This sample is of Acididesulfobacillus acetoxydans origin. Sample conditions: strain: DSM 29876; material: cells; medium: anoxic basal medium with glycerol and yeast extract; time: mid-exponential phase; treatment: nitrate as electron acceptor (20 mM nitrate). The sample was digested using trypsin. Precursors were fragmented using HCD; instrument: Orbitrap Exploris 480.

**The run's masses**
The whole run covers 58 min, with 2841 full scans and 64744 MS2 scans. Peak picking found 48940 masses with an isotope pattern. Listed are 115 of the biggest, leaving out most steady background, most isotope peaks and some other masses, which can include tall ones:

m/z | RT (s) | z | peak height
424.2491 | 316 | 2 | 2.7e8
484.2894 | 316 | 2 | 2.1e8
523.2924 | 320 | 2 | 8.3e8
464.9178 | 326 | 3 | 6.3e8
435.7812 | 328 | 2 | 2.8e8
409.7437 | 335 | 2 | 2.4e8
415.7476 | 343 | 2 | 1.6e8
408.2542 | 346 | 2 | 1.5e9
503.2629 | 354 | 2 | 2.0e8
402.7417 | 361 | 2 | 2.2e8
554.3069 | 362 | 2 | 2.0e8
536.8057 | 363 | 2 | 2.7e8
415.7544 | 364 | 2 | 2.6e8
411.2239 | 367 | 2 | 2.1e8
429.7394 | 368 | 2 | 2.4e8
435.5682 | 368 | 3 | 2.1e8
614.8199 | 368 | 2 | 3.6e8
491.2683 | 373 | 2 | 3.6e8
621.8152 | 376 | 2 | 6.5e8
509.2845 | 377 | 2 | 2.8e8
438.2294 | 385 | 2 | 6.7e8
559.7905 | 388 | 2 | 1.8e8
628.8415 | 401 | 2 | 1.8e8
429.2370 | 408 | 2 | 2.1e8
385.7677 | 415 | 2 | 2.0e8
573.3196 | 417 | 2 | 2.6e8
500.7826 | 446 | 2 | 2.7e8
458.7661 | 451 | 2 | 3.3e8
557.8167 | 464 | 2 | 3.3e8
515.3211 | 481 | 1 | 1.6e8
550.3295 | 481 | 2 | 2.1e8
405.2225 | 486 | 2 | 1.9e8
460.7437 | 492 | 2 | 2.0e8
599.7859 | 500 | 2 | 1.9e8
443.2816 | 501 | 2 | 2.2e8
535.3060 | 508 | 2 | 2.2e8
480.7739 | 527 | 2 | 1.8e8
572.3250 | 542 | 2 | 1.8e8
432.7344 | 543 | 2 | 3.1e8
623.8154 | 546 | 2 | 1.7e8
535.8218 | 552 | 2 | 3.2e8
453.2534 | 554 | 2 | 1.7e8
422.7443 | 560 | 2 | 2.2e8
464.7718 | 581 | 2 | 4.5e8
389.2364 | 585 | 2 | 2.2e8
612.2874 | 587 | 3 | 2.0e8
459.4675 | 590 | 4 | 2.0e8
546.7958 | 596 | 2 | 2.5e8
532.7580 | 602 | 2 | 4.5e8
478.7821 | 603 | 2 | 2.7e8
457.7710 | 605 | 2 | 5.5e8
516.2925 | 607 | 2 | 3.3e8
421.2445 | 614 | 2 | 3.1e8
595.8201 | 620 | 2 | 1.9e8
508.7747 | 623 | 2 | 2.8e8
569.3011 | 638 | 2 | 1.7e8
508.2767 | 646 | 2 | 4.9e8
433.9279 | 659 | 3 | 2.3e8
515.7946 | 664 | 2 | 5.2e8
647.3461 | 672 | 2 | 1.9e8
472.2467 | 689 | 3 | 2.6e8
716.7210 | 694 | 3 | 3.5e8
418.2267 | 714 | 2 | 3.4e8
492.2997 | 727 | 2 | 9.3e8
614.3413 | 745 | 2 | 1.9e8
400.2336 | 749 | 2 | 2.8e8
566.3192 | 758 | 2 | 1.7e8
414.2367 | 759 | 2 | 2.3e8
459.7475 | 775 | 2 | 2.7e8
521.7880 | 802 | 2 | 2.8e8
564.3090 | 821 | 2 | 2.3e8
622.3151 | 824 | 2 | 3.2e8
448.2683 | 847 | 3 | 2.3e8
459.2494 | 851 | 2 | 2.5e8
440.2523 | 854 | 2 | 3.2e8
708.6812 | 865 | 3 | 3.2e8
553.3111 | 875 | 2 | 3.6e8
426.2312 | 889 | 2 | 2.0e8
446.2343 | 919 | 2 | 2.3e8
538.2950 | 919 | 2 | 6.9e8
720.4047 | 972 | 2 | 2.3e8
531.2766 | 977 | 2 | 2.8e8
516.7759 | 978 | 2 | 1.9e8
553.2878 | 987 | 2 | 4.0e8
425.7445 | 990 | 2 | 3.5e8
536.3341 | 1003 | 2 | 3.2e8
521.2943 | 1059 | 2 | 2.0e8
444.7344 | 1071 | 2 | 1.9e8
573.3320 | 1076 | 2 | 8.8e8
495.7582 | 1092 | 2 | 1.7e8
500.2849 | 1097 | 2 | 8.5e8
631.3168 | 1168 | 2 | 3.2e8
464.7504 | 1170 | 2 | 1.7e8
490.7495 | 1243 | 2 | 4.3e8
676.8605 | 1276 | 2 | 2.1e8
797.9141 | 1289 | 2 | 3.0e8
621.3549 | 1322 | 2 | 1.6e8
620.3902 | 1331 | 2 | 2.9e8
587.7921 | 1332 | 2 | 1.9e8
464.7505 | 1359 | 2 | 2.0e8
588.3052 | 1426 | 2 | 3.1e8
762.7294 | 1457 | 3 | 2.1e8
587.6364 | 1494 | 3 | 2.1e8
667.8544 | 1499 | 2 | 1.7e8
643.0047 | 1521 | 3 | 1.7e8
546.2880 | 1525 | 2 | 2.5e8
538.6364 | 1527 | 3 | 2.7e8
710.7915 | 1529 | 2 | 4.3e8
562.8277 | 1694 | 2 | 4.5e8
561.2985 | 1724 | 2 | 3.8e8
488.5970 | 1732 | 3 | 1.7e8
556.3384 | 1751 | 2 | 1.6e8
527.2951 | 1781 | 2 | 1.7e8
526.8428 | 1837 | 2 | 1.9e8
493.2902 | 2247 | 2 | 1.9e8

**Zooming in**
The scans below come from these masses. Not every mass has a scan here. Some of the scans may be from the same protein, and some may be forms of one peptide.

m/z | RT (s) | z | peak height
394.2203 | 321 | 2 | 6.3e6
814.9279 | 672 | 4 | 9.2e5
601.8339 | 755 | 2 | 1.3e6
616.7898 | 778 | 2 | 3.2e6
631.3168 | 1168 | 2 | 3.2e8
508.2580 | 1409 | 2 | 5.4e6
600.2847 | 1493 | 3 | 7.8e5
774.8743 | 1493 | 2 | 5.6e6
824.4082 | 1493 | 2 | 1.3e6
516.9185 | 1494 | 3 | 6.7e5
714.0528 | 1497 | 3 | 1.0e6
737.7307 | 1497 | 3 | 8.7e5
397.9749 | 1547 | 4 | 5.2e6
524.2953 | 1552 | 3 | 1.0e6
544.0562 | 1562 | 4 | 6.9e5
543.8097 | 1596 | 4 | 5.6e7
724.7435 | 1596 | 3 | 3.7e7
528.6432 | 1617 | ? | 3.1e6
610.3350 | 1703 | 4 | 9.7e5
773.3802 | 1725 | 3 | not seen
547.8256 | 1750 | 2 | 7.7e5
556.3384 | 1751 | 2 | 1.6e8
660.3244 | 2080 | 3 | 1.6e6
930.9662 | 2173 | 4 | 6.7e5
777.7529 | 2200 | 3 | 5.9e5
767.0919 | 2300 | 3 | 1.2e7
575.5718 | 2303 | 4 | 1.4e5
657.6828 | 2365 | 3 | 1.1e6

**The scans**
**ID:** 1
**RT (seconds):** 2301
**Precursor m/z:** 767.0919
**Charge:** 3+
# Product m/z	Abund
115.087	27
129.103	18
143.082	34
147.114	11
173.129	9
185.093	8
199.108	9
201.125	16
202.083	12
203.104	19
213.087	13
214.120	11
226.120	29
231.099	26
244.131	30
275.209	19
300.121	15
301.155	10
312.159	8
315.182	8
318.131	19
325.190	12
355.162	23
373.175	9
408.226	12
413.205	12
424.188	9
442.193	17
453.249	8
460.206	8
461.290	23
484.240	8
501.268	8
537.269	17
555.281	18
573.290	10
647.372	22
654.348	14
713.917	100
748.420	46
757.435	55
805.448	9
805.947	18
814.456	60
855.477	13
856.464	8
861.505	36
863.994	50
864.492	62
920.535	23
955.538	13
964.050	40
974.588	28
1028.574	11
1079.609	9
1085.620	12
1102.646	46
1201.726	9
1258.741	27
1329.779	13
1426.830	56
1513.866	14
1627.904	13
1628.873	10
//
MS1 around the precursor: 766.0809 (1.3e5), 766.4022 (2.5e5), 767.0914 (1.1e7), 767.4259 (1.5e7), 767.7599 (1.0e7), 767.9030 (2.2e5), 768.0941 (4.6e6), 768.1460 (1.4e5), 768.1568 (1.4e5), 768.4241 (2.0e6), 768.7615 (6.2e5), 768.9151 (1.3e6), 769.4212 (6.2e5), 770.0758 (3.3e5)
Potential peptides:
#1 AATESLVNSPAGVQILTWWKK [99%]
Protein: Bacterial extracellular solute-binding protein (DEACI_1310, A0A8S0XVX2)
Annotated peaks:
115.087	a2
129.103	y1-H2O
143.082	b2
147.114	y1
173.129	int. SL-CO
185.093	int. SP
201.125	int. SL
202.083	int. NS
203.104	int. TE-CO
213.087	int. TE-H2O
214.120	int. VN
226.120	b3-H2O
231.099	int. TE
244.131	b3
275.209	y2
300.121	int. TES-H2O
301.155	int. VNS
315.182	int. WK
318.131	int. TES
325.190	int. PAGV
355.162	b4-H2O
373.175	b4
442.193	b5-H2O
453.249	int. PAGVQ
460.206	b5
461.290	y3
501.268	int. WWK
555.281	b6-H2O
573.290	b6
647.372	y4
654.348	b7-H2O
713.917	y12++
748.420	y5
757.435	y13++
805.448	y14-H2O++
805.947	y14-NH3++
814.456	y14++
855.477	y15-NH3++
861.505	y6
863.994	y15++
864.492	y15++ isotope
920.535	y16++
955.538	y17-NH3++
964.050	y17++
974.588	y7
1028.574	y18++
1085.620	y8-NH3
1102.646	y8
1201.726	y9
1258.741	y10
1329.779	y11
1426.830	y12
1513.866	y13
1627.904	y14

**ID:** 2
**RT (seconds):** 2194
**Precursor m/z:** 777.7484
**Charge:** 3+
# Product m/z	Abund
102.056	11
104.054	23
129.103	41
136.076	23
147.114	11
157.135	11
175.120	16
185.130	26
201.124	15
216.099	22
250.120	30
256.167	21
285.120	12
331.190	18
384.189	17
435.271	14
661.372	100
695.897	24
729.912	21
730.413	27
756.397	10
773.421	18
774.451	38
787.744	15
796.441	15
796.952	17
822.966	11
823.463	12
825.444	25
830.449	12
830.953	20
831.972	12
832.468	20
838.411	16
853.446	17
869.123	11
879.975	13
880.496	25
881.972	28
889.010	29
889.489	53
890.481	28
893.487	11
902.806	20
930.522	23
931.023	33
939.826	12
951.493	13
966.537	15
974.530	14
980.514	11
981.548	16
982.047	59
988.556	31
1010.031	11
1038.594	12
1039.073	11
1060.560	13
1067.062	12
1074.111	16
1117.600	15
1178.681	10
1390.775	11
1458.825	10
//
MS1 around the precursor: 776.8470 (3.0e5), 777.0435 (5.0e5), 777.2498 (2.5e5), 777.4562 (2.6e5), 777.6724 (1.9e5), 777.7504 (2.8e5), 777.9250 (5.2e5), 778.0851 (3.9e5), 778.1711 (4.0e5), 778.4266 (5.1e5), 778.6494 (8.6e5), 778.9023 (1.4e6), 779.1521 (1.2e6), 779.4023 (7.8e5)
Potential peptides:
#1 AATESLVNSPAGVQILTWW[+31.9898]KK [20%]
#2 AATESLVNSPAGVQILTW[+31.9898]WKK [20%]
The site of the modification is ambiguous.
Protein: Bacterial extracellular solute-binding protein (DEACI_1310, A0A8S0XVX2), if the peptide is right
Annotated peaks (best match):
102.056	imm(E)
129.103	y1-H2O
147.114	y1
729.912	y12++
730.413	y12++ isotope
773.421	y13++
830.449	y14++
830.953	y14++ isotope
879.975	y15++
893.487	y6
988.556	y7-H2O
1117.600	y8-NH3
1458.825	y12

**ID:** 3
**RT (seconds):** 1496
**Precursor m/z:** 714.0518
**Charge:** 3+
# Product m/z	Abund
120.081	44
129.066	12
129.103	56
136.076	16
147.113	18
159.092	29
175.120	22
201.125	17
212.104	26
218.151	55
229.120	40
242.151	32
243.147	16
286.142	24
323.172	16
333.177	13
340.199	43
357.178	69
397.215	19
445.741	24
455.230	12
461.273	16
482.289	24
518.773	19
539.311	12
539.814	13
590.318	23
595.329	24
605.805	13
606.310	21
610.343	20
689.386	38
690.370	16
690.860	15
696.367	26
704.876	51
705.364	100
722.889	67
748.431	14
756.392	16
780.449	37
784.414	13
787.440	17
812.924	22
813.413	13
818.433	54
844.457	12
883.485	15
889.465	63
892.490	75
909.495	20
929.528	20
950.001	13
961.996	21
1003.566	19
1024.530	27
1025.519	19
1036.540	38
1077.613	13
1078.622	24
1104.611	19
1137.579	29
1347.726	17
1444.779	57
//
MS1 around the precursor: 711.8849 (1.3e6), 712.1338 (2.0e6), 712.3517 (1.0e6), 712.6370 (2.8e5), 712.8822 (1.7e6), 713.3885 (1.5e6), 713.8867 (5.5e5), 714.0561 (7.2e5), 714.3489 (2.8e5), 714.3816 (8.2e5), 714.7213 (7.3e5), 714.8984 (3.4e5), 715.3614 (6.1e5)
Potential peptides:
#1 AGLDPNKPPLTFAEVEKDAK [99%]
Protein: Bacterial extracellular solute-binding protein (DEACI_1310, A0A8S0XVX2)
Annotated peaks:
120.081	imm(F)
129.066	b2
129.103	y1-H2O
147.113	y1
201.125	y2-NH3
212.104	int. PN
218.151	y2
229.120	int. LD
242.151	b3
243.147	int. NK
286.142	int. GLD
333.177	y3
340.199	int. PNK
357.178	b4
397.215	b8++
445.741	b9++
455.230	int. DPNK
461.273	y4
518.773	y9++
590.318	y5
689.386	y6
690.370	y19+++
696.367	b7
722.889	y13++
818.433	y7
883.485	y16-H2O++
889.465	y8
892.490	y16++
950.001	y17++
961.996	b18++
1003.566	b10
1036.540	y9
1104.611	b11
1137.579	y10
1347.726	y12
1444.779	y13

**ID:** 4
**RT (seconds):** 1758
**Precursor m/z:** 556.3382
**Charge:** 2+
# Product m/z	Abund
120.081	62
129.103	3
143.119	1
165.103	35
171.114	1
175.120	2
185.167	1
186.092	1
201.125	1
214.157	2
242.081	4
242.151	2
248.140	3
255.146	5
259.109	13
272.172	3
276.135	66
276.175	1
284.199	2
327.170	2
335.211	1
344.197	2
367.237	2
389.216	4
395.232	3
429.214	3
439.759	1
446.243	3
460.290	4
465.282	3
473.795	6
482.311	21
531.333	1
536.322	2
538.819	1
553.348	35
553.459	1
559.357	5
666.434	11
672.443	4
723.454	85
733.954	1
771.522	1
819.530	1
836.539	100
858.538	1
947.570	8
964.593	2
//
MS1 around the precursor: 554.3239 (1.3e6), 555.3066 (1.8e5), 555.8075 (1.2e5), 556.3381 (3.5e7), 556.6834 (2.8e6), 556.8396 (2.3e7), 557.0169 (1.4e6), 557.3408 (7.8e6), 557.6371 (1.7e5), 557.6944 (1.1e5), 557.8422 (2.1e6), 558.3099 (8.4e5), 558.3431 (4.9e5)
Potential peptides:
#1 FQIGIAPLPR [99%]
Protein: Bacterial extracellular solute-binding protein (DEACI_1310, A0A8S0XVX2)
Annotated peaks:
120.081	imm(F)
143.119	int. IG-CO
171.114	int. IG
175.120	y1
214.157	int. QI-CO
242.151	int. QI
248.140	a2
255.146	y2-NH3
259.109	b2-NH3
272.172	y2
276.135	b2
284.199	int. IGI
389.216	b3
429.214	b4-NH3
446.243	b4
465.282	y4-NH3
482.311	y4
536.322	y5-NH3
553.348	y5
666.434	y6
723.454	y7
836.539	y8
947.570	y9-NH3
964.593	y9

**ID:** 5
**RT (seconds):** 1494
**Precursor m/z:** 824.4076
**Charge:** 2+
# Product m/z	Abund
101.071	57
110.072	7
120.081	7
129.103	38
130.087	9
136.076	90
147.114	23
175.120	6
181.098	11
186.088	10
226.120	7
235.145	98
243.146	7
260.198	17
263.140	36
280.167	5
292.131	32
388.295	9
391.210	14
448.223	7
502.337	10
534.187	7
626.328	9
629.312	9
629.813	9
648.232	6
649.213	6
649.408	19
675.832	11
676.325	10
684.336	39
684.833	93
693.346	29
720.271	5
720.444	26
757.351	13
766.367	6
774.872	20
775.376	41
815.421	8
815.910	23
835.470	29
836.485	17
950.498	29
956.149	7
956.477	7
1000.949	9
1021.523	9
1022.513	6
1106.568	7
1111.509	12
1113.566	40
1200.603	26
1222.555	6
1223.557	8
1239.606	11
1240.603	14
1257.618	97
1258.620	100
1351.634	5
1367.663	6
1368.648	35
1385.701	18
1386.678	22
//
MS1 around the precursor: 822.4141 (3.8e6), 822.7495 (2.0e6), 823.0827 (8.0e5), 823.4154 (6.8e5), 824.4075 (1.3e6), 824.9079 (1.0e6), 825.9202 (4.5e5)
Potential peptides:
#1 VYQGSYDDAFNKLK [99%]
Protein: Bacterial extracellular solute-binding protein (DEACI_1310, A0A8S0XVX2)
Annotated peaks:
101.071	imm(Q)
120.081	imm(F)
129.103	y1-H2O
130.087	y1-NH3
136.076	imm(Y)
147.114	y1
186.088	int. QG
235.145	a2
243.146	int. NK
260.198	y2
263.140	b2
292.131	int. YQ
388.295	y3
448.223	b4
502.337	y4
629.312	y11++
629.813	y11++ isotope
649.408	y5
684.336	y12-H2O++
684.833	y12-NH3++
693.346	y12++
720.444	y6
766.367	y13-NH3++
774.872	y13++
835.470	y7
950.498	y8
1113.566	y9
1200.603	y10
1239.606	y11-H2O
1240.603	y11-NH3
1257.618	y11
1258.620	y11 isotope
1367.663	y12-H2O
1368.648	y12-NH3

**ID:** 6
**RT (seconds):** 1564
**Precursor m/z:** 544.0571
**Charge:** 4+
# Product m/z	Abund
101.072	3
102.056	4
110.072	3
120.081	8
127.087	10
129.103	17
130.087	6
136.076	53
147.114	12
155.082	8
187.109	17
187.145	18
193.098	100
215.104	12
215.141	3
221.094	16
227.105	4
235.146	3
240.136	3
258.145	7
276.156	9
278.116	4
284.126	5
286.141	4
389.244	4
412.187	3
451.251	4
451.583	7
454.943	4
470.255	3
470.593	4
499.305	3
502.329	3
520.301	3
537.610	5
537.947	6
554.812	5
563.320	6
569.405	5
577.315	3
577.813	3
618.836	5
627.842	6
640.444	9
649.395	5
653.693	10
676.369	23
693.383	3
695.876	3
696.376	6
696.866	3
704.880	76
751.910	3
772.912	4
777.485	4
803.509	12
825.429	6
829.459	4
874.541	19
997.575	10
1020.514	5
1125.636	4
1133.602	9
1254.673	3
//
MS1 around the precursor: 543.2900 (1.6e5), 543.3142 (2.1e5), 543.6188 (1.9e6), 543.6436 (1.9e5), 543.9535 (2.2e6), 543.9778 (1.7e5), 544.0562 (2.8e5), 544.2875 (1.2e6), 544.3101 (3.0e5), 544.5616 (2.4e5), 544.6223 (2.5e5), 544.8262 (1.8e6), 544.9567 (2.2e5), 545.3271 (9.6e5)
Potential peptides:
#1 TLTSLIDKFN[+0.9840]ATHKDIQVK [70%]
Protein: Bacterial extracellular solute-binding protein (DEACI_1310, A0A8S0XVX2), if the peptide is right
Annotated peaks:
101.072	imm(Q)
110.072	imm(H)
120.081	imm(F)
129.103	y1-H2O
130.087	y1-NH3
147.114	y1
187.145	a2
215.141	b2
520.301	y9++
577.813	y10++
653.693	y17+++
676.369	b18+++
772.912	y13++
829.459	y14++

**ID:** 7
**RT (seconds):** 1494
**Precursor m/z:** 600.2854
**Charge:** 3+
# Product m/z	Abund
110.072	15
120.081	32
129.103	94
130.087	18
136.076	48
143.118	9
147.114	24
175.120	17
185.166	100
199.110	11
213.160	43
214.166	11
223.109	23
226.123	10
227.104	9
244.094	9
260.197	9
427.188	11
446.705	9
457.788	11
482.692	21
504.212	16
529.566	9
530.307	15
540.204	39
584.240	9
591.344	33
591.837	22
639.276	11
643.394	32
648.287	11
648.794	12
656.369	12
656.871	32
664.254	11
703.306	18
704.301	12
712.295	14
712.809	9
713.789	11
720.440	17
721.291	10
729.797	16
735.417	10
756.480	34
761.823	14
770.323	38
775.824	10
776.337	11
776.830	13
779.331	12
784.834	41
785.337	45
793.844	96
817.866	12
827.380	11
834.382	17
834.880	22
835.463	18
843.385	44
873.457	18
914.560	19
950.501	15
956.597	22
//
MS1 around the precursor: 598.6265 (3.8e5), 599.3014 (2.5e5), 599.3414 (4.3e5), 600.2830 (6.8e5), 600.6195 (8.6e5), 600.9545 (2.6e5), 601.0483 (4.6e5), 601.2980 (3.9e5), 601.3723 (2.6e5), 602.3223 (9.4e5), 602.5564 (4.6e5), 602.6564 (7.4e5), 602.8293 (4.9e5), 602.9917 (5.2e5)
Compared with scan 5, this peptide measures about 151.03 Da heavier. The two peak together, so the shorter may have broken off the longer in the ion source. Recurring here: that scan's y1, y2, y6 and y7.
Potential peptides:
#1 LVYQGSYDDAFNKLK and a calcium ion in place of two protons (+37.947 Da), position not fixed by the fragments [90%]
Protein: Bacterial extracellular solute-binding protein (DEACI_1310, A0A8S0XVX2)
Annotated peaks:
120.081	imm(F)
129.103	y1-H2O
130.087	y1-NH3
136.076	imm(Y)
147.114	y1
185.166	a2
213.160	b2
260.197	y2
529.566	y13+++
639.276	y11-H2O++
648.287	y11++
648.794	y11++ isotope
703.306	y12-H2O++
720.440	y6
761.823	b13-NH3++
770.323	b13++
784.834	y13-H2O++
785.337	y13-NH3++
793.844	y13++
817.866	b14-H2O++
834.382	y14-H2O++
834.880	y14-NH3++
835.463	y7
843.385	y14++

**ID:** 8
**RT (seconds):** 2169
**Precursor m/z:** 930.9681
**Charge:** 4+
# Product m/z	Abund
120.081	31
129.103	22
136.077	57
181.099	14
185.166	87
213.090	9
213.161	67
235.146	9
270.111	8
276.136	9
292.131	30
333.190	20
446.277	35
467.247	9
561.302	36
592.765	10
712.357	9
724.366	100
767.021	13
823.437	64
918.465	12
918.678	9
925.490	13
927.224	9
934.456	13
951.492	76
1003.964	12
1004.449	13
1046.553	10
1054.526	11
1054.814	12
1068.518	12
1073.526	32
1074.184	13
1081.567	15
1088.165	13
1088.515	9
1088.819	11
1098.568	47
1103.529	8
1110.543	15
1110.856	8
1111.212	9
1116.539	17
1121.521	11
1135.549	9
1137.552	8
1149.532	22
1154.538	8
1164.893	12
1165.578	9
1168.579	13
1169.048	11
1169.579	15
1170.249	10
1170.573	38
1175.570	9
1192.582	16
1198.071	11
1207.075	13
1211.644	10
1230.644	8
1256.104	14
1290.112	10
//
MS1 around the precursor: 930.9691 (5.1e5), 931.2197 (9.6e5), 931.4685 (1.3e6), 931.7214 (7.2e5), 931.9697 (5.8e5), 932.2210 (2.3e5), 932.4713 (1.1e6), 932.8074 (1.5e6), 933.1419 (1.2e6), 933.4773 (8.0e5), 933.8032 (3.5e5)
Potential peptides:
#1 LVYQGSYDDAFNKLKASPDQGPDLFQVYDIGTR [90%]
Protein: Bacterial extracellular solute-binding protein (DEACI_1310, A0A8S0XVX2)
Annotated peaks:
120.081	imm(F)
136.077	imm(Y)
185.166	a2
213.161	b2
270.111	int. GPD
276.136	int. FQ
292.131	int. YQ
333.190	y3
446.277	y4
467.247	y8-H2O++
561.302	b5
712.357	y12++
724.366	y6
823.437	y7
934.456	y8-NH3
951.492	y8
1098.568	y9
1170.249	y31+++
1198.071	b22++
1211.644	y10

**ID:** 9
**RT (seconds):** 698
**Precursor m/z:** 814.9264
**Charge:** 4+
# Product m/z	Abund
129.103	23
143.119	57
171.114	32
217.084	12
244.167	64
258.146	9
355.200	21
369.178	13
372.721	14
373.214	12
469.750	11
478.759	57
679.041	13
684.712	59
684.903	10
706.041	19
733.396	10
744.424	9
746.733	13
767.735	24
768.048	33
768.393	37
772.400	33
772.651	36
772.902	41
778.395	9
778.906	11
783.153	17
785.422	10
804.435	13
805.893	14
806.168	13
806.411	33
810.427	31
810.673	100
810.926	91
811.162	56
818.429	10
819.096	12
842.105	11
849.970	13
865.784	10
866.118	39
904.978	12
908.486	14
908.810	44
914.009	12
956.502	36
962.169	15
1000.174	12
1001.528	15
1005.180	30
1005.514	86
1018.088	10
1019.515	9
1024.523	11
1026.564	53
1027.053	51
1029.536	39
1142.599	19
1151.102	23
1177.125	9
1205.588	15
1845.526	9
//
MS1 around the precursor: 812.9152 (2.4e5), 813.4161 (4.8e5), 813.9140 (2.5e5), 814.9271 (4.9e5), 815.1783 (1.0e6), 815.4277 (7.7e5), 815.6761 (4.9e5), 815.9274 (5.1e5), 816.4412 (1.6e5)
Potential peptides: unassigned

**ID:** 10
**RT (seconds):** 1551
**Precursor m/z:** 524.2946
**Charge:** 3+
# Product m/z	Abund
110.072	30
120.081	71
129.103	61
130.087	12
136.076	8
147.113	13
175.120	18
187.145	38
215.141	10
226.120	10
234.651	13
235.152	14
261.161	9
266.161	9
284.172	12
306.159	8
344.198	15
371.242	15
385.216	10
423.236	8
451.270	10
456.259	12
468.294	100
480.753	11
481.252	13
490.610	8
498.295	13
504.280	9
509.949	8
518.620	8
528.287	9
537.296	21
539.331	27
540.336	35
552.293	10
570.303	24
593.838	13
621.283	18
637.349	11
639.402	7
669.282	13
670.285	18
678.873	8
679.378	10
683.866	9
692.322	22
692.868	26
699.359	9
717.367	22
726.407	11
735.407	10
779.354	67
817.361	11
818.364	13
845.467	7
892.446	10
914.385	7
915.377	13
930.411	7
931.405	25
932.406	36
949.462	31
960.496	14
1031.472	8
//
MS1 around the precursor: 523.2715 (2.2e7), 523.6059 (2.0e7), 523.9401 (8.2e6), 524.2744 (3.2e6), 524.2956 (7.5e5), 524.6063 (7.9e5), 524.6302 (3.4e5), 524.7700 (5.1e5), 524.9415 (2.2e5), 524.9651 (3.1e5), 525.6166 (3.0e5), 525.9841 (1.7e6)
Potential peptides:
#1 TLT[-18.0106]SLIDKFNATHK [80%]
#2 TLTS[-18.0106]LIDKFNATHK [5%]
The site of the modification is ambiguous.
Protein: Bacterial extracellular solute-binding protein (DEACI_1310, A0A8S0XVX2)
Annotated peaks (best match):
110.072	imm(H)
120.081	imm(F)
129.103	y1-H2O
130.087	y1-NH3
147.113	y1
187.145	a2
215.141	b2
266.161	y2-H2O
284.172	y2
385.216	y3
423.236	y7++
456.259	y4
480.753	y8++
481.252	y8++ isotope
490.610	y13+++
498.295	b5
518.620	precursor-NH3+++
528.287	y9-H2O++
537.296	y9++
552.293	y5-H2O
570.303	y5
593.838	b11++
637.349	y11++
678.873	y12++
679.378	y12++ isotope
699.359	y6-H2O
717.367	y6
726.407	b7
735.407	y13++
845.467	y7
960.496	y8

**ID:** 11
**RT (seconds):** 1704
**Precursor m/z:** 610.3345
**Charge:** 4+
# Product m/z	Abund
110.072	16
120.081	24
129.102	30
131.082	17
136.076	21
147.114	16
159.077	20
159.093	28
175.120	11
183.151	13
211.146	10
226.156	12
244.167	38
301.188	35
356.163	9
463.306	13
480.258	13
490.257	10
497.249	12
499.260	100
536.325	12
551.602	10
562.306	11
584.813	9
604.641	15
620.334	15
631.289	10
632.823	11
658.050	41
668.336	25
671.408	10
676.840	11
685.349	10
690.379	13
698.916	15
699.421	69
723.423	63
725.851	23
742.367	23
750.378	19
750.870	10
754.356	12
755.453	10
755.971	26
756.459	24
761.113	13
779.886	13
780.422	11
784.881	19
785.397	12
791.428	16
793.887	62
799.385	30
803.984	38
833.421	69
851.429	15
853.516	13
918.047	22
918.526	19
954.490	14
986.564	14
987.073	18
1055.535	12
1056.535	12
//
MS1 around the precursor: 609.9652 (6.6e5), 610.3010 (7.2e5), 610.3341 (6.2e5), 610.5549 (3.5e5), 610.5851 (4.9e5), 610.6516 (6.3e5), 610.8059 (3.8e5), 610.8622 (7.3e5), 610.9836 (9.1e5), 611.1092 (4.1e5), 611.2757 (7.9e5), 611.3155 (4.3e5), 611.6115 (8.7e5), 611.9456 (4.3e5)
Potential peptides:
#1 GNDATDSGPIIGGGSLWILKNKPK [60%]
Protein: Bacterial extracellular solute-binding protein (DEACI_1310, A0A8S0XVX2), if the peptide is right
Annotated peaks:
129.102	y1-H2O
147.114	y1
159.093	imm(W)
226.156	y2-H2O
244.167	y2
699.421	y13++
755.971	y14++
803.984	y15-NH3++

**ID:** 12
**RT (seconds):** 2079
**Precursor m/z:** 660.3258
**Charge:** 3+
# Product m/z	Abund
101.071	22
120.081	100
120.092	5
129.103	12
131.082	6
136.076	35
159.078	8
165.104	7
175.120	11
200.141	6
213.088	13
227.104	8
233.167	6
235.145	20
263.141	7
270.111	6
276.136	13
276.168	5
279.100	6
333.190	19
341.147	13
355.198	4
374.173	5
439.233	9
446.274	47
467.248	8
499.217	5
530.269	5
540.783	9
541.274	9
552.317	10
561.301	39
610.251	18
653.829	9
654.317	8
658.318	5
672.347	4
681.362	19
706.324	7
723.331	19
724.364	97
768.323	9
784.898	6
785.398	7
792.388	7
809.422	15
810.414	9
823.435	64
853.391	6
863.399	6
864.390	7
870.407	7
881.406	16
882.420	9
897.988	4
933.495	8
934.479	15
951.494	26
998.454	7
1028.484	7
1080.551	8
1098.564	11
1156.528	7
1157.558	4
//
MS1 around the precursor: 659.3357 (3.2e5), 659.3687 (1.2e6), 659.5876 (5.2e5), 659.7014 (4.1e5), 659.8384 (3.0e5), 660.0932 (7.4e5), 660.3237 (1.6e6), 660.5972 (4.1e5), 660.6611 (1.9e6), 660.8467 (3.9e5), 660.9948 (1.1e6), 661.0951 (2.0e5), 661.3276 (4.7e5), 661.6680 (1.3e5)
Against scan 8, the neutral mass is about 1741.89 Da lighter. The peaks in common include scan 8's y3, y4, y6, y7, y8 and y9.
Potential peptides:
#1 ASPDQGPDLFQVYDIGTR [99%]
Protein: Bacterial extracellular solute-binding protein (DEACI_1310, A0A8S0XVX2)
Annotated peaks:
101.071	imm(Q)
120.081	imm(F)
131.082	a2
136.076	imm(Y)
159.078	b2
175.120	y1
213.088	int. PD
270.111	int. GPD
276.136	int. FQ
276.168	y2
279.100	int. YD
333.190	y3
341.147	int. PDQ
446.274	y4
467.248	y8-H2O++
499.217	b5
540.783	y9-H2O++
541.274	y9-NH3++
561.301	y5
610.251	int. PDQGPD
654.317	precursor-H2O+++
724.364	y6
768.323	b8
823.435	y7
863.399	b9-H2O
881.406	b9
951.494	y8
1080.551	y9-H2O
1098.564	y9
1156.528	b11
Another precursor seems to contribute: YVPEKFHEQLAPEFLQELYTR/4 at m/z 660.09, with b2 263.141, y3 439.233, y4 552.317, y5 681.362, y6 809.422

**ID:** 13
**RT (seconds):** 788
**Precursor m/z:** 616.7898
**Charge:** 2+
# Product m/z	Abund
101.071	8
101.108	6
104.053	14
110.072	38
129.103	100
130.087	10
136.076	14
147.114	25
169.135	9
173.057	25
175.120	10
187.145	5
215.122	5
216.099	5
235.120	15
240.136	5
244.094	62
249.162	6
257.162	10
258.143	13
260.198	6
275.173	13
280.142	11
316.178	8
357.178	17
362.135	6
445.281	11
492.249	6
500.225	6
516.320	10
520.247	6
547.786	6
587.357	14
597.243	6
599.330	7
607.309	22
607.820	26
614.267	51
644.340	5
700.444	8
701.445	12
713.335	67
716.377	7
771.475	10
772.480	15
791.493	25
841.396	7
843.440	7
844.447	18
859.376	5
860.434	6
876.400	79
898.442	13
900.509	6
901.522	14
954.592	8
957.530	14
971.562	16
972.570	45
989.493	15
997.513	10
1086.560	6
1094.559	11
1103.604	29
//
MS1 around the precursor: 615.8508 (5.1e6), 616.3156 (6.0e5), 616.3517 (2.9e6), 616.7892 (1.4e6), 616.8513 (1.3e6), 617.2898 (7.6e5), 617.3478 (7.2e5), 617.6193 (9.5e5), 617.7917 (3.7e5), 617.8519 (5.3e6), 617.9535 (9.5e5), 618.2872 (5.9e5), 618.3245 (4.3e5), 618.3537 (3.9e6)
Potential peptides:
#1 DGALYVNN[-17.0265]GNGR [30%]
#2 DGALYVNNGN[-17.0265]GR [30%]
#3 DGALYVN[-17.0265]NGNGR [10%]
The site of the modification is ambiguous.
Protein: Bacterial extracellular solute-binding protein (DEACI_1310, A0A8S0XVX2), if the peptide is right
Annotated peaks (best match):
136.076	imm(Y)
173.057	b2
175.120	y1
216.099	a3
244.094	b3
357.178	b4
492.249	a5
500.225	y5
520.247	b5
597.243	y6-NH3
614.267	y6
713.335	y7
859.376	y8-NH3
876.400	y8
989.493	y9

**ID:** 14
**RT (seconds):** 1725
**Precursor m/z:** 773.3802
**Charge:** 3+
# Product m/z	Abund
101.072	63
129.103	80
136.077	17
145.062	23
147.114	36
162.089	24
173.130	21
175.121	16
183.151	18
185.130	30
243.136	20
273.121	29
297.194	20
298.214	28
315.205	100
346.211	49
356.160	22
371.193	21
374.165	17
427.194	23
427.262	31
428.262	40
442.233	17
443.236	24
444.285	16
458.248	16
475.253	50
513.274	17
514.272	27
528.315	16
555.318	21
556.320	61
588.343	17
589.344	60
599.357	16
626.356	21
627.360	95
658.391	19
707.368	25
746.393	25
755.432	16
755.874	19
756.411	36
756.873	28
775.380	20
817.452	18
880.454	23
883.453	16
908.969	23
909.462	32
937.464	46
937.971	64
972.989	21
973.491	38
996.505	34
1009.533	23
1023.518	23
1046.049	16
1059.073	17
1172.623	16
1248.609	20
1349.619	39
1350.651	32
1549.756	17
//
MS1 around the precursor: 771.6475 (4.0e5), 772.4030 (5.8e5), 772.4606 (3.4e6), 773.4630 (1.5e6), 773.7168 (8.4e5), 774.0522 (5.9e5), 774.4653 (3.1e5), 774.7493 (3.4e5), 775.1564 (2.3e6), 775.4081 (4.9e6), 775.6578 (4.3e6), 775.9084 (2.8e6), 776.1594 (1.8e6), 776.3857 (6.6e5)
Potential peptides:
#1 SGQTAGGPITVTFW[+31.9898]HSMGGVPAK [85%]
Protein: Bacterial extracellular solute-binding protein (DEACI_1310, A0A8S0XVX2)
Annotated peaks:
101.072	imm(Q)
129.103	y1-H2O
145.062	b2
147.114	y1
273.121	b3
297.194	y3-H2O
315.205	y3
356.160	b4-H2O
374.165	b4
427.194	b5-H2O
442.233	y9++
528.315	y6
746.393	y8
775.380	y14++
880.454	y16++
883.453	y9
908.969	y17++
937.464	y18++
937.971	y18++ isotope
972.989	y19++
973.491	y19++ isotope
1023.518	y20++
1248.609	y11
1349.619	y12
1549.756	y14

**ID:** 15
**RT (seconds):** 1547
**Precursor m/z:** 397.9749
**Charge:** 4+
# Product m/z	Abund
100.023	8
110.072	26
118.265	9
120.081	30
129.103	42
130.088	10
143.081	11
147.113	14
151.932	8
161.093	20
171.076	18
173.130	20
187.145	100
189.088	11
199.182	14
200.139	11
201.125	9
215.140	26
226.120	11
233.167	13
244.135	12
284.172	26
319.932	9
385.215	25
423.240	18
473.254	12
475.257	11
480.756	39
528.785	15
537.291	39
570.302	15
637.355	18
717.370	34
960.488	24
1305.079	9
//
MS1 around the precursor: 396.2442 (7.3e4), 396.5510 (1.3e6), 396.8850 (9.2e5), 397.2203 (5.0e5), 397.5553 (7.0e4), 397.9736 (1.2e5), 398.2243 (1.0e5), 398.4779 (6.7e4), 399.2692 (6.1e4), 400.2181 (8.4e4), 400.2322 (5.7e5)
Potential peptides:
#1 TLTSLIDKFNATHK [99%]
Protein: Bacterial extracellular solute-binding protein (DEACI_1310, A0A8S0XVX2)
Annotated peaks:
110.072	imm(H)
120.081	imm(F)
129.103	y1-H2O
130.088	y1-NH3
147.113	y1
161.093	int. TS-CO
171.076	int. TS-H2O
173.130	int. SL-CO
187.145	a2
189.088	int. TS
201.125	int. SL
215.140	b2
284.172	y2
385.215	y3
423.240	y7++
480.756	y8++
528.785	y9-NH3++
537.291	y9++
570.302	y5
637.355	y11++
717.370	y6
960.488	y8

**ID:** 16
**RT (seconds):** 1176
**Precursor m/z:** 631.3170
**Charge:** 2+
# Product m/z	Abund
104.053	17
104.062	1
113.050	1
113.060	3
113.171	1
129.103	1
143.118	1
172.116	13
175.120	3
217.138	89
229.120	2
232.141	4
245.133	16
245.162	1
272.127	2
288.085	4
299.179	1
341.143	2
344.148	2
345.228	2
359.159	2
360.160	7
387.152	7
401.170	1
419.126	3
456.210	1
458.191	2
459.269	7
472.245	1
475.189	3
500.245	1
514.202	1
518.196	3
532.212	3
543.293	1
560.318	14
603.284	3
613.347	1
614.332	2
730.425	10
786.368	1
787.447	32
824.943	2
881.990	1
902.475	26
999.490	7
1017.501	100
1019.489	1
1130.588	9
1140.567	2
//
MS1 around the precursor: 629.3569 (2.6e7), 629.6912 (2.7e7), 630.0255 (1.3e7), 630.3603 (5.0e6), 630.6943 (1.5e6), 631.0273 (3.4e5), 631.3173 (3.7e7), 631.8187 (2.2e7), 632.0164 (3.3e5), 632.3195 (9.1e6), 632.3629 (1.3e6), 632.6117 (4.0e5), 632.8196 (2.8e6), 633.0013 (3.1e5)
Potential peptides:
#1 MIDDGVATNLGR [99%]
Protein: Bacterial extracellular solute-binding protein (DEACI_1310, A0A8S0XVX2)
Annotated peaks:
104.053	imm(M)
175.120	y1
217.138	a2
229.120	int. ID
232.141	y2
245.133	b2
272.127	int. DGV
288.085	int. DDG
344.148	int. IDD
345.228	y3
360.160	b3
387.152	int. DDGV
401.170	int. IDDG
459.269	y4
475.189	b4
500.245	y10-H2O++
514.202	b5-H2O
532.212	b5
543.293	y5-NH3
560.318	y5
613.347	y6-H2O
614.332	y6-NH3
730.425	y7
787.447	y8
902.475	y9
999.490	y10-H2O
1017.501	y10
1130.588	y11

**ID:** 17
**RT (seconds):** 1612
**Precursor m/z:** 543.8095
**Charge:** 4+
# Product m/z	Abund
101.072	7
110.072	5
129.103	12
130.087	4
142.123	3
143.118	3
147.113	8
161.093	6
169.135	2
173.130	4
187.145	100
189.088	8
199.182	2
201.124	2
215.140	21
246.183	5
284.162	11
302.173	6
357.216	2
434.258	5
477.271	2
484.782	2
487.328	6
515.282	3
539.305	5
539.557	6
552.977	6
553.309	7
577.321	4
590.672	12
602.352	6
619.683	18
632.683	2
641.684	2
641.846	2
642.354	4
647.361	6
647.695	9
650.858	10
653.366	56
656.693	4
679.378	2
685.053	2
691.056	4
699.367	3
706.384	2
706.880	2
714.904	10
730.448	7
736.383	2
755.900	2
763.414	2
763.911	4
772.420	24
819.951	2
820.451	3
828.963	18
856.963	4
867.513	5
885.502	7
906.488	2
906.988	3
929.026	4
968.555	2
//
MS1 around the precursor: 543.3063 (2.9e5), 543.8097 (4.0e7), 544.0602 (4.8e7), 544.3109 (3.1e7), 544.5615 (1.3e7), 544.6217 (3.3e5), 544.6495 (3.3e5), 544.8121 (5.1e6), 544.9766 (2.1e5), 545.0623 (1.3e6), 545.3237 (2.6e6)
Compared with scan 15, this peptide measures about 583.34 Da heavier. Recurring here: scan 15's b2 and y1. Moved by the same mass, divided by the ion's charge: that scan's y2 to 867.513 (y7 here), y3 to 968.555 (y8 here), y7++ to 714.904 (y12++ here), y8++ to 772.420 (y13++ here), y9++ to 828.963 (y14++ here).
Potential peptides:
#1 TLTSLIDKFNATHKDIQVK [99%]
Protein: Bacterial extracellular solute-binding protein (DEACI_1310, A0A8S0XVX2)
Annotated peaks:
101.072	imm(Q)
110.072	imm(H)
129.103	y1-H2O
130.087	y1-NH3
147.113	y1
161.093	int. TS-CO
173.130	int. SL-CO
187.145	a2
189.088	int. TS
201.124	int. SL
215.140	b2
246.183	y2
284.162	int. LTS-H2O
302.173	int. LTS
357.216	y3-NH3
434.258	y7++
484.782	y8++
487.328	y4
515.282	y13+++
539.305	precursor-H2O++++
539.557	precursor-NH3++++
552.977	y14+++
553.309	y14+++ isotope
577.321	y10++
590.672	y15+++
602.352	y5
619.683	y16+++
641.846	y11-H2O++
650.858	y11++
653.366	b12++
691.056	y18+++
714.904	y12++
730.448	y6
763.414	y13-H2O++
763.911	y13-NH3++
772.420	y13++
819.951	y14-H2O++
820.451	y14-NH3++
828.963	y14++
867.513	y7
885.502	y15++
929.026	y16++
968.555	y8

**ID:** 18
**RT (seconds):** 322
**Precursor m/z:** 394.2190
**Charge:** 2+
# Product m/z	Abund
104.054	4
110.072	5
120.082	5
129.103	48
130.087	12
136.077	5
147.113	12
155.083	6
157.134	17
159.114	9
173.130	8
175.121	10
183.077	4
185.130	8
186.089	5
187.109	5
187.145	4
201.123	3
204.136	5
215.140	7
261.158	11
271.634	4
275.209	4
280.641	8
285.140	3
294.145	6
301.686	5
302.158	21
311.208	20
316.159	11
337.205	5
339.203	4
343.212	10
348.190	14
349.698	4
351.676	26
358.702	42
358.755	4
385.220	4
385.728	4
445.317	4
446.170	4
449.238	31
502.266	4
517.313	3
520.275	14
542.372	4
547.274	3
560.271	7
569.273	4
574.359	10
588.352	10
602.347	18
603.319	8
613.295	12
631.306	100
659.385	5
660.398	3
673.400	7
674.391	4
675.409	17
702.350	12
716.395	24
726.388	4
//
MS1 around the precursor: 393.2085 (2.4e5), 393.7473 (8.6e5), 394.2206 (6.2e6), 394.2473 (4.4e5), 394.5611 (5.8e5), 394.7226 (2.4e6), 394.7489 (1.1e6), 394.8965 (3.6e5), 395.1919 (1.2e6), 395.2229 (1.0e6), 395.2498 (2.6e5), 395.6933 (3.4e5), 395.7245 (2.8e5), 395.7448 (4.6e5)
Potential peptides:
#1 ALT[-18.0106]ATSGGK [90%]
Protein: Bacterial extracellular solute-binding protein (DEACI_1310, A0A8S0XVX2)
Annotated peaks:
129.103	y1-H2O
130.087	y1-NH3
147.113	y1
157.134	a2
185.130	b2
187.109	y2-NH3
204.136	y2
261.158	y3
302.158	y7++
311.208	a4
339.203	b4
348.190	y4
349.698	y8-H2O++
358.702	y8++
385.220	precursor-H2O++
449.238	y5
502.266	y6-H2O
520.275	y6
603.319	y7
716.395	y8

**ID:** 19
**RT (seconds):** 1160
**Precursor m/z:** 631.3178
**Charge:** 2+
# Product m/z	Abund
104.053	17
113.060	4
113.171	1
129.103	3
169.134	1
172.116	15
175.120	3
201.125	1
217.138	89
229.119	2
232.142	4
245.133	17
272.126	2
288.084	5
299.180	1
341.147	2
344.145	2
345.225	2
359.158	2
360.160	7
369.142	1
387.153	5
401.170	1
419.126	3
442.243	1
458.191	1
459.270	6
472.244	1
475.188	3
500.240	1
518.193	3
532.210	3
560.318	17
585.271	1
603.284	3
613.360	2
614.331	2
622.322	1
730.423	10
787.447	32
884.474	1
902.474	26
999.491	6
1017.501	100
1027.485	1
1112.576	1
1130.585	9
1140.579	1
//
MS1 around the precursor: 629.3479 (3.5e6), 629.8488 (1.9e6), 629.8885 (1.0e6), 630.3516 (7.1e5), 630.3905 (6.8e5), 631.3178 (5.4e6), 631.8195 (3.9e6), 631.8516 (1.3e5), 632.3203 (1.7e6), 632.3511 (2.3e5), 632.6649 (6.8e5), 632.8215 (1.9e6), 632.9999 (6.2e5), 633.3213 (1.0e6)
Same precursor as scan 16 and at about the same time. Recurring here: that scan's y3, y4, y5, y7, y8, y9, y10 and y11.
Potential peptides:
#1 MIDDGVATNLGR [99%]
Protein: Bacterial extracellular solute-binding protein (DEACI_1310, A0A8S0XVX2)
Annotated peaks:
104.053	imm(M)
175.120	y1
201.125	int. ID-CO
217.138	a2
229.119	int. ID
232.142	y2
245.133	b2
272.126	int. DGV
288.084	int. DDG
344.145	int. IDD
345.225	y3
360.160	b3
387.153	int. DDGV
401.170	int. IDDG
442.243	y4-NH3
459.270	y4
475.188	b4
532.210	b5
560.318	y5
614.331	y6-NH3
730.423	y7
787.447	y8
902.474	y9
999.491	y10-H2O
1017.501	y10
1112.576	y11-H2O
1130.585	y11

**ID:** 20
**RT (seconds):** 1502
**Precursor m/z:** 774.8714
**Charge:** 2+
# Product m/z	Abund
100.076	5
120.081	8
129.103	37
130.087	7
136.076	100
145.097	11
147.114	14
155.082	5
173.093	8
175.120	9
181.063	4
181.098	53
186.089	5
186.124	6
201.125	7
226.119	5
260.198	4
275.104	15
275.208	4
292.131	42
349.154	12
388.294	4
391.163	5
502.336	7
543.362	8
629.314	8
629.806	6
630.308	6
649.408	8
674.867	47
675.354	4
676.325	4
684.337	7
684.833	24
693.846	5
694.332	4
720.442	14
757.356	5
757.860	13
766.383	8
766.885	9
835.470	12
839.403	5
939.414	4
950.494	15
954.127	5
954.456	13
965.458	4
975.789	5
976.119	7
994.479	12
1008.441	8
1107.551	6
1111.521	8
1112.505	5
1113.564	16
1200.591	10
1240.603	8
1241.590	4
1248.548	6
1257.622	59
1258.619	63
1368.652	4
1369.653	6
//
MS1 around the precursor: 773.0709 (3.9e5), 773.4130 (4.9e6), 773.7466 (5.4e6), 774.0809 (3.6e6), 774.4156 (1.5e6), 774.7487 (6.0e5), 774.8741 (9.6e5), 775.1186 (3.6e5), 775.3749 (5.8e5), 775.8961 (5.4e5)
Against scan 5, the neutral mass is about 99.07 Da lighter. The two peak together, so the shorter may have broken off the longer in the ion source. The peaks in common include that scan's y5, y6, y7, y8, y9, y10, y11 and y11++. Shifted by that mass: that scan's b4 to 349.154 (b3 here).
Potential peptides:
#1 YQGSYDDAFNKLK [99%]
Protein: Bacterial extracellular solute-binding protein (DEACI_1310, A0A8S0XVX2)
Annotated peaks:
120.081	imm(F)
129.103	y1-H2O
130.087	y1-NH3
136.076	imm(Y)
147.114	y1
186.089	int. QG
260.198	y2
275.104	b2-NH3
292.131	b2
349.154	b3
388.294	y3
502.336	y4
629.314	y11++
649.408	y5
684.337	y12-H2O++
684.833	y12-NH3++
720.442	y6
835.470	y7
950.494	y8
1113.564	y9
1200.591	y10
1240.603	y11-NH3
1257.622	y11
1258.619	y11 isotope
1368.652	y12-NH3
1369.653	y12-NH3 isotope

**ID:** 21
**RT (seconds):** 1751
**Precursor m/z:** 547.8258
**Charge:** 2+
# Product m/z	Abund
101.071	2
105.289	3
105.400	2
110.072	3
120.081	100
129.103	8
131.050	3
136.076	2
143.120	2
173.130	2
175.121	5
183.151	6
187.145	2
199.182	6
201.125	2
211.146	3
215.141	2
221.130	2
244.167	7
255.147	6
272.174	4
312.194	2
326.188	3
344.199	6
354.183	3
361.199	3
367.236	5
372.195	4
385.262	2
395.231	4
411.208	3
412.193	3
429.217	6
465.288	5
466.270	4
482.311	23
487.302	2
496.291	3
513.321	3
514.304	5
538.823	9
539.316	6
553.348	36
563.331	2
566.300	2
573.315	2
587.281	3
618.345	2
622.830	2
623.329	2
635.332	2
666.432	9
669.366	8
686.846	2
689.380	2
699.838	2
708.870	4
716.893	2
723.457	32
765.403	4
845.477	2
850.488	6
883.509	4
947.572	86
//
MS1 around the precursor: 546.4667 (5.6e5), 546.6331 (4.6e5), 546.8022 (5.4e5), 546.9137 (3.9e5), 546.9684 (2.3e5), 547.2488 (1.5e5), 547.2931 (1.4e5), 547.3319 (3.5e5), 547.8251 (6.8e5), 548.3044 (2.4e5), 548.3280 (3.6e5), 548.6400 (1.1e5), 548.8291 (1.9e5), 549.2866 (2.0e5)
Relative to scan 4, this peptide measures about 17.02 Da lighter. Shared peaks include scan 4's y1, y2, y4, y5, y6 and y7. Shifted by that mass: scan 4's b3 to 372.195, b4 to 429.217, y9 to 947.572.
Potential peptides:
#1 FQ[-17.0265]IGIAPLPR [70%]
Protein: Bacterial extracellular solute-binding protein (DEACI_1310, A0A8S0XVX2), if the peptide is right
Annotated peaks:
120.081	imm(F)
175.121	y1
183.151	int. PL-CO
211.146	int. PL
255.147	y2-NH3
272.174	y2
344.199	a3
354.183	b3-H2O
372.195	b3
385.262	y3
395.231	int. Q[-17.0265]IGI
411.208	b4-H2O
412.193	b4-NH3
429.217	b4
465.288	y4-NH3
482.311	y4
538.823	precursor-H2O++
539.316	precursor-NH3++
553.348	y5
666.432	y6
723.457	y7
947.572	y9

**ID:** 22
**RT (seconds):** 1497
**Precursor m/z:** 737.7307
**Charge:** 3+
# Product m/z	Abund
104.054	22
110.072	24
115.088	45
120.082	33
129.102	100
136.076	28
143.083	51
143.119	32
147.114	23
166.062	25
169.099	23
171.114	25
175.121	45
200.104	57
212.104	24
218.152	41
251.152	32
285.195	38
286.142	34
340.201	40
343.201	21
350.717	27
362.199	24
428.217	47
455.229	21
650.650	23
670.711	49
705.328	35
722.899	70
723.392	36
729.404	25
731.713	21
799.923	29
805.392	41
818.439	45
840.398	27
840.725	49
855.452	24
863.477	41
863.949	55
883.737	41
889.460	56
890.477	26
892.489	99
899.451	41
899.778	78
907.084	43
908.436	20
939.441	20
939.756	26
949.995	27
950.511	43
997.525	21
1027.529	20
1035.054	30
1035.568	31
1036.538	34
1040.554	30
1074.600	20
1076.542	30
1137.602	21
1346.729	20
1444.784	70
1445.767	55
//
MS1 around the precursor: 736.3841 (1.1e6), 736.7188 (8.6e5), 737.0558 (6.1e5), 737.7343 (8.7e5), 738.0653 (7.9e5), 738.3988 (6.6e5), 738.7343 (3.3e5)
Compared with scan 3, this peptide measures about 71.04 Da heavier. Recurring here: scan 3's y7, y8, y9, y10, y13, y13++, y16++ and y17++. Shifted by that mass, divided by the ion's charge: scan 3's b2 to 200.104 (b3 here), b4 to 428.217 (b5 here), b10 to 1074.600 (b11 here), b18++ to 997.525 (b19++ here).
Potential peptides:
#1 AAGLDPNKPPLTFAEVEKDAK [99%]
Protein: Bacterial extracellular solute-binding protein (DEACI_1310, A0A8S0XVX2)
Annotated peaks:
115.088	a2
120.082	imm(F)
129.102	y1-H2O
143.083	b2
147.114	y1
200.104	b3
218.152	y2
286.142	int. GLD
340.201	int. PNK
428.217	b5
455.229	int. DPNK
722.899	y13++
818.439	y7
889.460	y8
892.489	y16++
949.995	y17++
997.525	b19++
1035.054	y19++
1036.538	y9
1074.600	b11
1137.602	y10
1444.784	y13

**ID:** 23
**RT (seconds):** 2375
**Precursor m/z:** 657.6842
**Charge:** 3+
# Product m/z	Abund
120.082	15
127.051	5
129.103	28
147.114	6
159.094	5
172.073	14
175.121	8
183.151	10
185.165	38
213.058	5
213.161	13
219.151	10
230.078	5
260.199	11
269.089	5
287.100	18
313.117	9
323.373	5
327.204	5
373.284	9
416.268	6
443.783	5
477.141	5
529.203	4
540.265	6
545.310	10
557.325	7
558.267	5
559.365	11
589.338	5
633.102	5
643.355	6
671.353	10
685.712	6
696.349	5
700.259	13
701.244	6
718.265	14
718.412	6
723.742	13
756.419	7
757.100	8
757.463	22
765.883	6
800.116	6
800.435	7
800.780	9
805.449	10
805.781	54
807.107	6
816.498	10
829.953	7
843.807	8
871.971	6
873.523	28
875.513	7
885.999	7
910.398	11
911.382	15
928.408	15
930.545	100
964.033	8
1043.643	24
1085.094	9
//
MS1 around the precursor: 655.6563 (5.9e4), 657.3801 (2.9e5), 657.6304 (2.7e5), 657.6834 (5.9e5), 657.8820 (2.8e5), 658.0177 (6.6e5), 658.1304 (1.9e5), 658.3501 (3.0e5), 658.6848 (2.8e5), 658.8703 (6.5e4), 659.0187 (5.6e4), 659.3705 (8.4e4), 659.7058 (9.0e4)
Potential peptides:
#1 GNDATDSGPIIGGGSLWILK [99%]
Protein: Bacterial extracellular solute-binding protein (DEACI_1310, A0A8S0XVX2)
Annotated peaks:
129.103	y1-H2O
147.114	y1
159.094	imm(W)
172.073	b2
230.078	int. ND
260.199	y2
269.089	b3-H2O
287.100	b3
373.284	y3
559.365	y4
700.259	b8-H2O
701.244	b8-NH3
718.265	b8
816.498	y7
873.523	y8
910.398	b10-H2O
911.382	b10-NH3
928.408	b10
930.545	y9
1043.643	y10

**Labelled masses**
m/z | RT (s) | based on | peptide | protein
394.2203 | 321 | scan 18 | ALT[-18.0106]ATSGGK | Bacterial extracellular solute-binding protein (A0A8S0XVX2)
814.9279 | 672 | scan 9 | unlabelled | -
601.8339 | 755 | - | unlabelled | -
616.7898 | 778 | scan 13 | DGALYVNN[-17.0265]GNGR (only a guess) | Bacterial extracellular solute-binding protein (A0A8S0XVX2), if the peptide is right
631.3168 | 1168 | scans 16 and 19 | MIDDGVATNLGR | Bacterial extracellular solute-binding protein (A0A8S0XVX2)
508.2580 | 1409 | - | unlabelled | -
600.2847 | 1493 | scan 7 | LVYQGSYDDAFNKLK + a calcium ion in place of two protons (+37.947 Da) (site open) | Bacterial extracellular solute-binding protein (A0A8S0XVX2)
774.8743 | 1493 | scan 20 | YQGSYDDAFNKLK | Bacterial extracellular solute-binding protein (A0A8S0XVX2)
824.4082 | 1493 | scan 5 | VYQGSYDDAFNKLK | Bacterial extracellular solute-binding protein (A0A8S0XVX2)
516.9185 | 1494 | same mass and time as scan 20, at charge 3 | YQGSYDDAFNKLK | Bacterial extracellular solute-binding protein (A0A8S0XVX2)
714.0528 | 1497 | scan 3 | AGLDPNKPPLTFAEVEKDAK | Bacterial extracellular solute-binding protein (A0A8S0XVX2)
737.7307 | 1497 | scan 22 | AAGLDPNKPPLTFAEVEKDAK | Bacterial extracellular solute-binding protein (A0A8S0XVX2)
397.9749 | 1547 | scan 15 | TLTSLIDKFNATHK | Bacterial extracellular solute-binding protein (A0A8S0XVX2)
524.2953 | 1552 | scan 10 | TLT[-18.0106]SLIDKFNATHK (site uncertain) | Bacterial extracellular solute-binding protein (A0A8S0XVX2)
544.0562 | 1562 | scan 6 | TLTSLIDKFN[+0.9840]ATHKDIQVK (uncertain) | Bacterial extracellular solute-binding protein (A0A8S0XVX2), if the peptide is right
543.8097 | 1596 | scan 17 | TLTSLIDKFNATHKDIQVK | Bacterial extracellular solute-binding protein (A0A8S0XVX2)
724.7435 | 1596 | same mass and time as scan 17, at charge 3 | TLTSLIDKFNATHKDIQVK | Bacterial extracellular solute-binding protein (A0A8S0XVX2)
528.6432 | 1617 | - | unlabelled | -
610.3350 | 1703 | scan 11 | GNDATDSGPIIGGGSLWILKNKPK (uncertain) | Bacterial extracellular solute-binding protein (A0A8S0XVX2), if the peptide is right
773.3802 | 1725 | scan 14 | SGQTAGGPITVTFW[+31.9898]HSMGGVPAK | Bacterial extracellular solute-binding protein (A0A8S0XVX2)
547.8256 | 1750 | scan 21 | FQ[-17.0265]IGIAPLPR (uncertain) | Bacterial extracellular solute-binding protein (A0A8S0XVX2), if the peptide is right
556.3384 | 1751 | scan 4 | FQIGIAPLPR | Bacterial extracellular solute-binding protein (A0A8S0XVX2)
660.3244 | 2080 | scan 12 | ASPDQGPDLFQVYDIGTR | Bacterial extracellular solute-binding protein (A0A8S0XVX2)
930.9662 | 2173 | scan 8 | LVYQGSYDDAFNKLKASPDQGPDLFQVYDIGTR | Bacterial extracellular solute-binding protein (A0A8S0XVX2)
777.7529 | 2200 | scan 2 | AATESLVNSPAGVQILTWW[+31.9898]KK (only a guess) | Bacterial extracellular solute-binding protein (A0A8S0XVX2), if the peptide is right
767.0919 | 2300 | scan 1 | AATESLVNSPAGVQILTWWKK | Bacterial extracellular solute-binding protein (A0A8S0XVX2)
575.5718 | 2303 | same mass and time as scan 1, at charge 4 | AATESLVNSPAGVQILTWWKK | Bacterial extracellular solute-binding protein (A0A8S0XVX2)
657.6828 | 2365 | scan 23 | GNDATDSGPIIGGGSLWILK | Bacterial extracellular solute-binding protein (A0A8S0XVX2)

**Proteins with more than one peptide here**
- Scans 1, 3, 4, 5, 7, 8, 10, 12, 14, 15, 16, 17, 18, 19, 20, 22 and 23: 15 peptides of Bacterial extracellular solute-binding protein (DEACI_1310, A0A8S0XVX2). These scans cover residues 31-105, 165-194, 229-261 and 296-325 of its 450 residues. Scans 2, 6, 11, 13 and 21 may belong here too.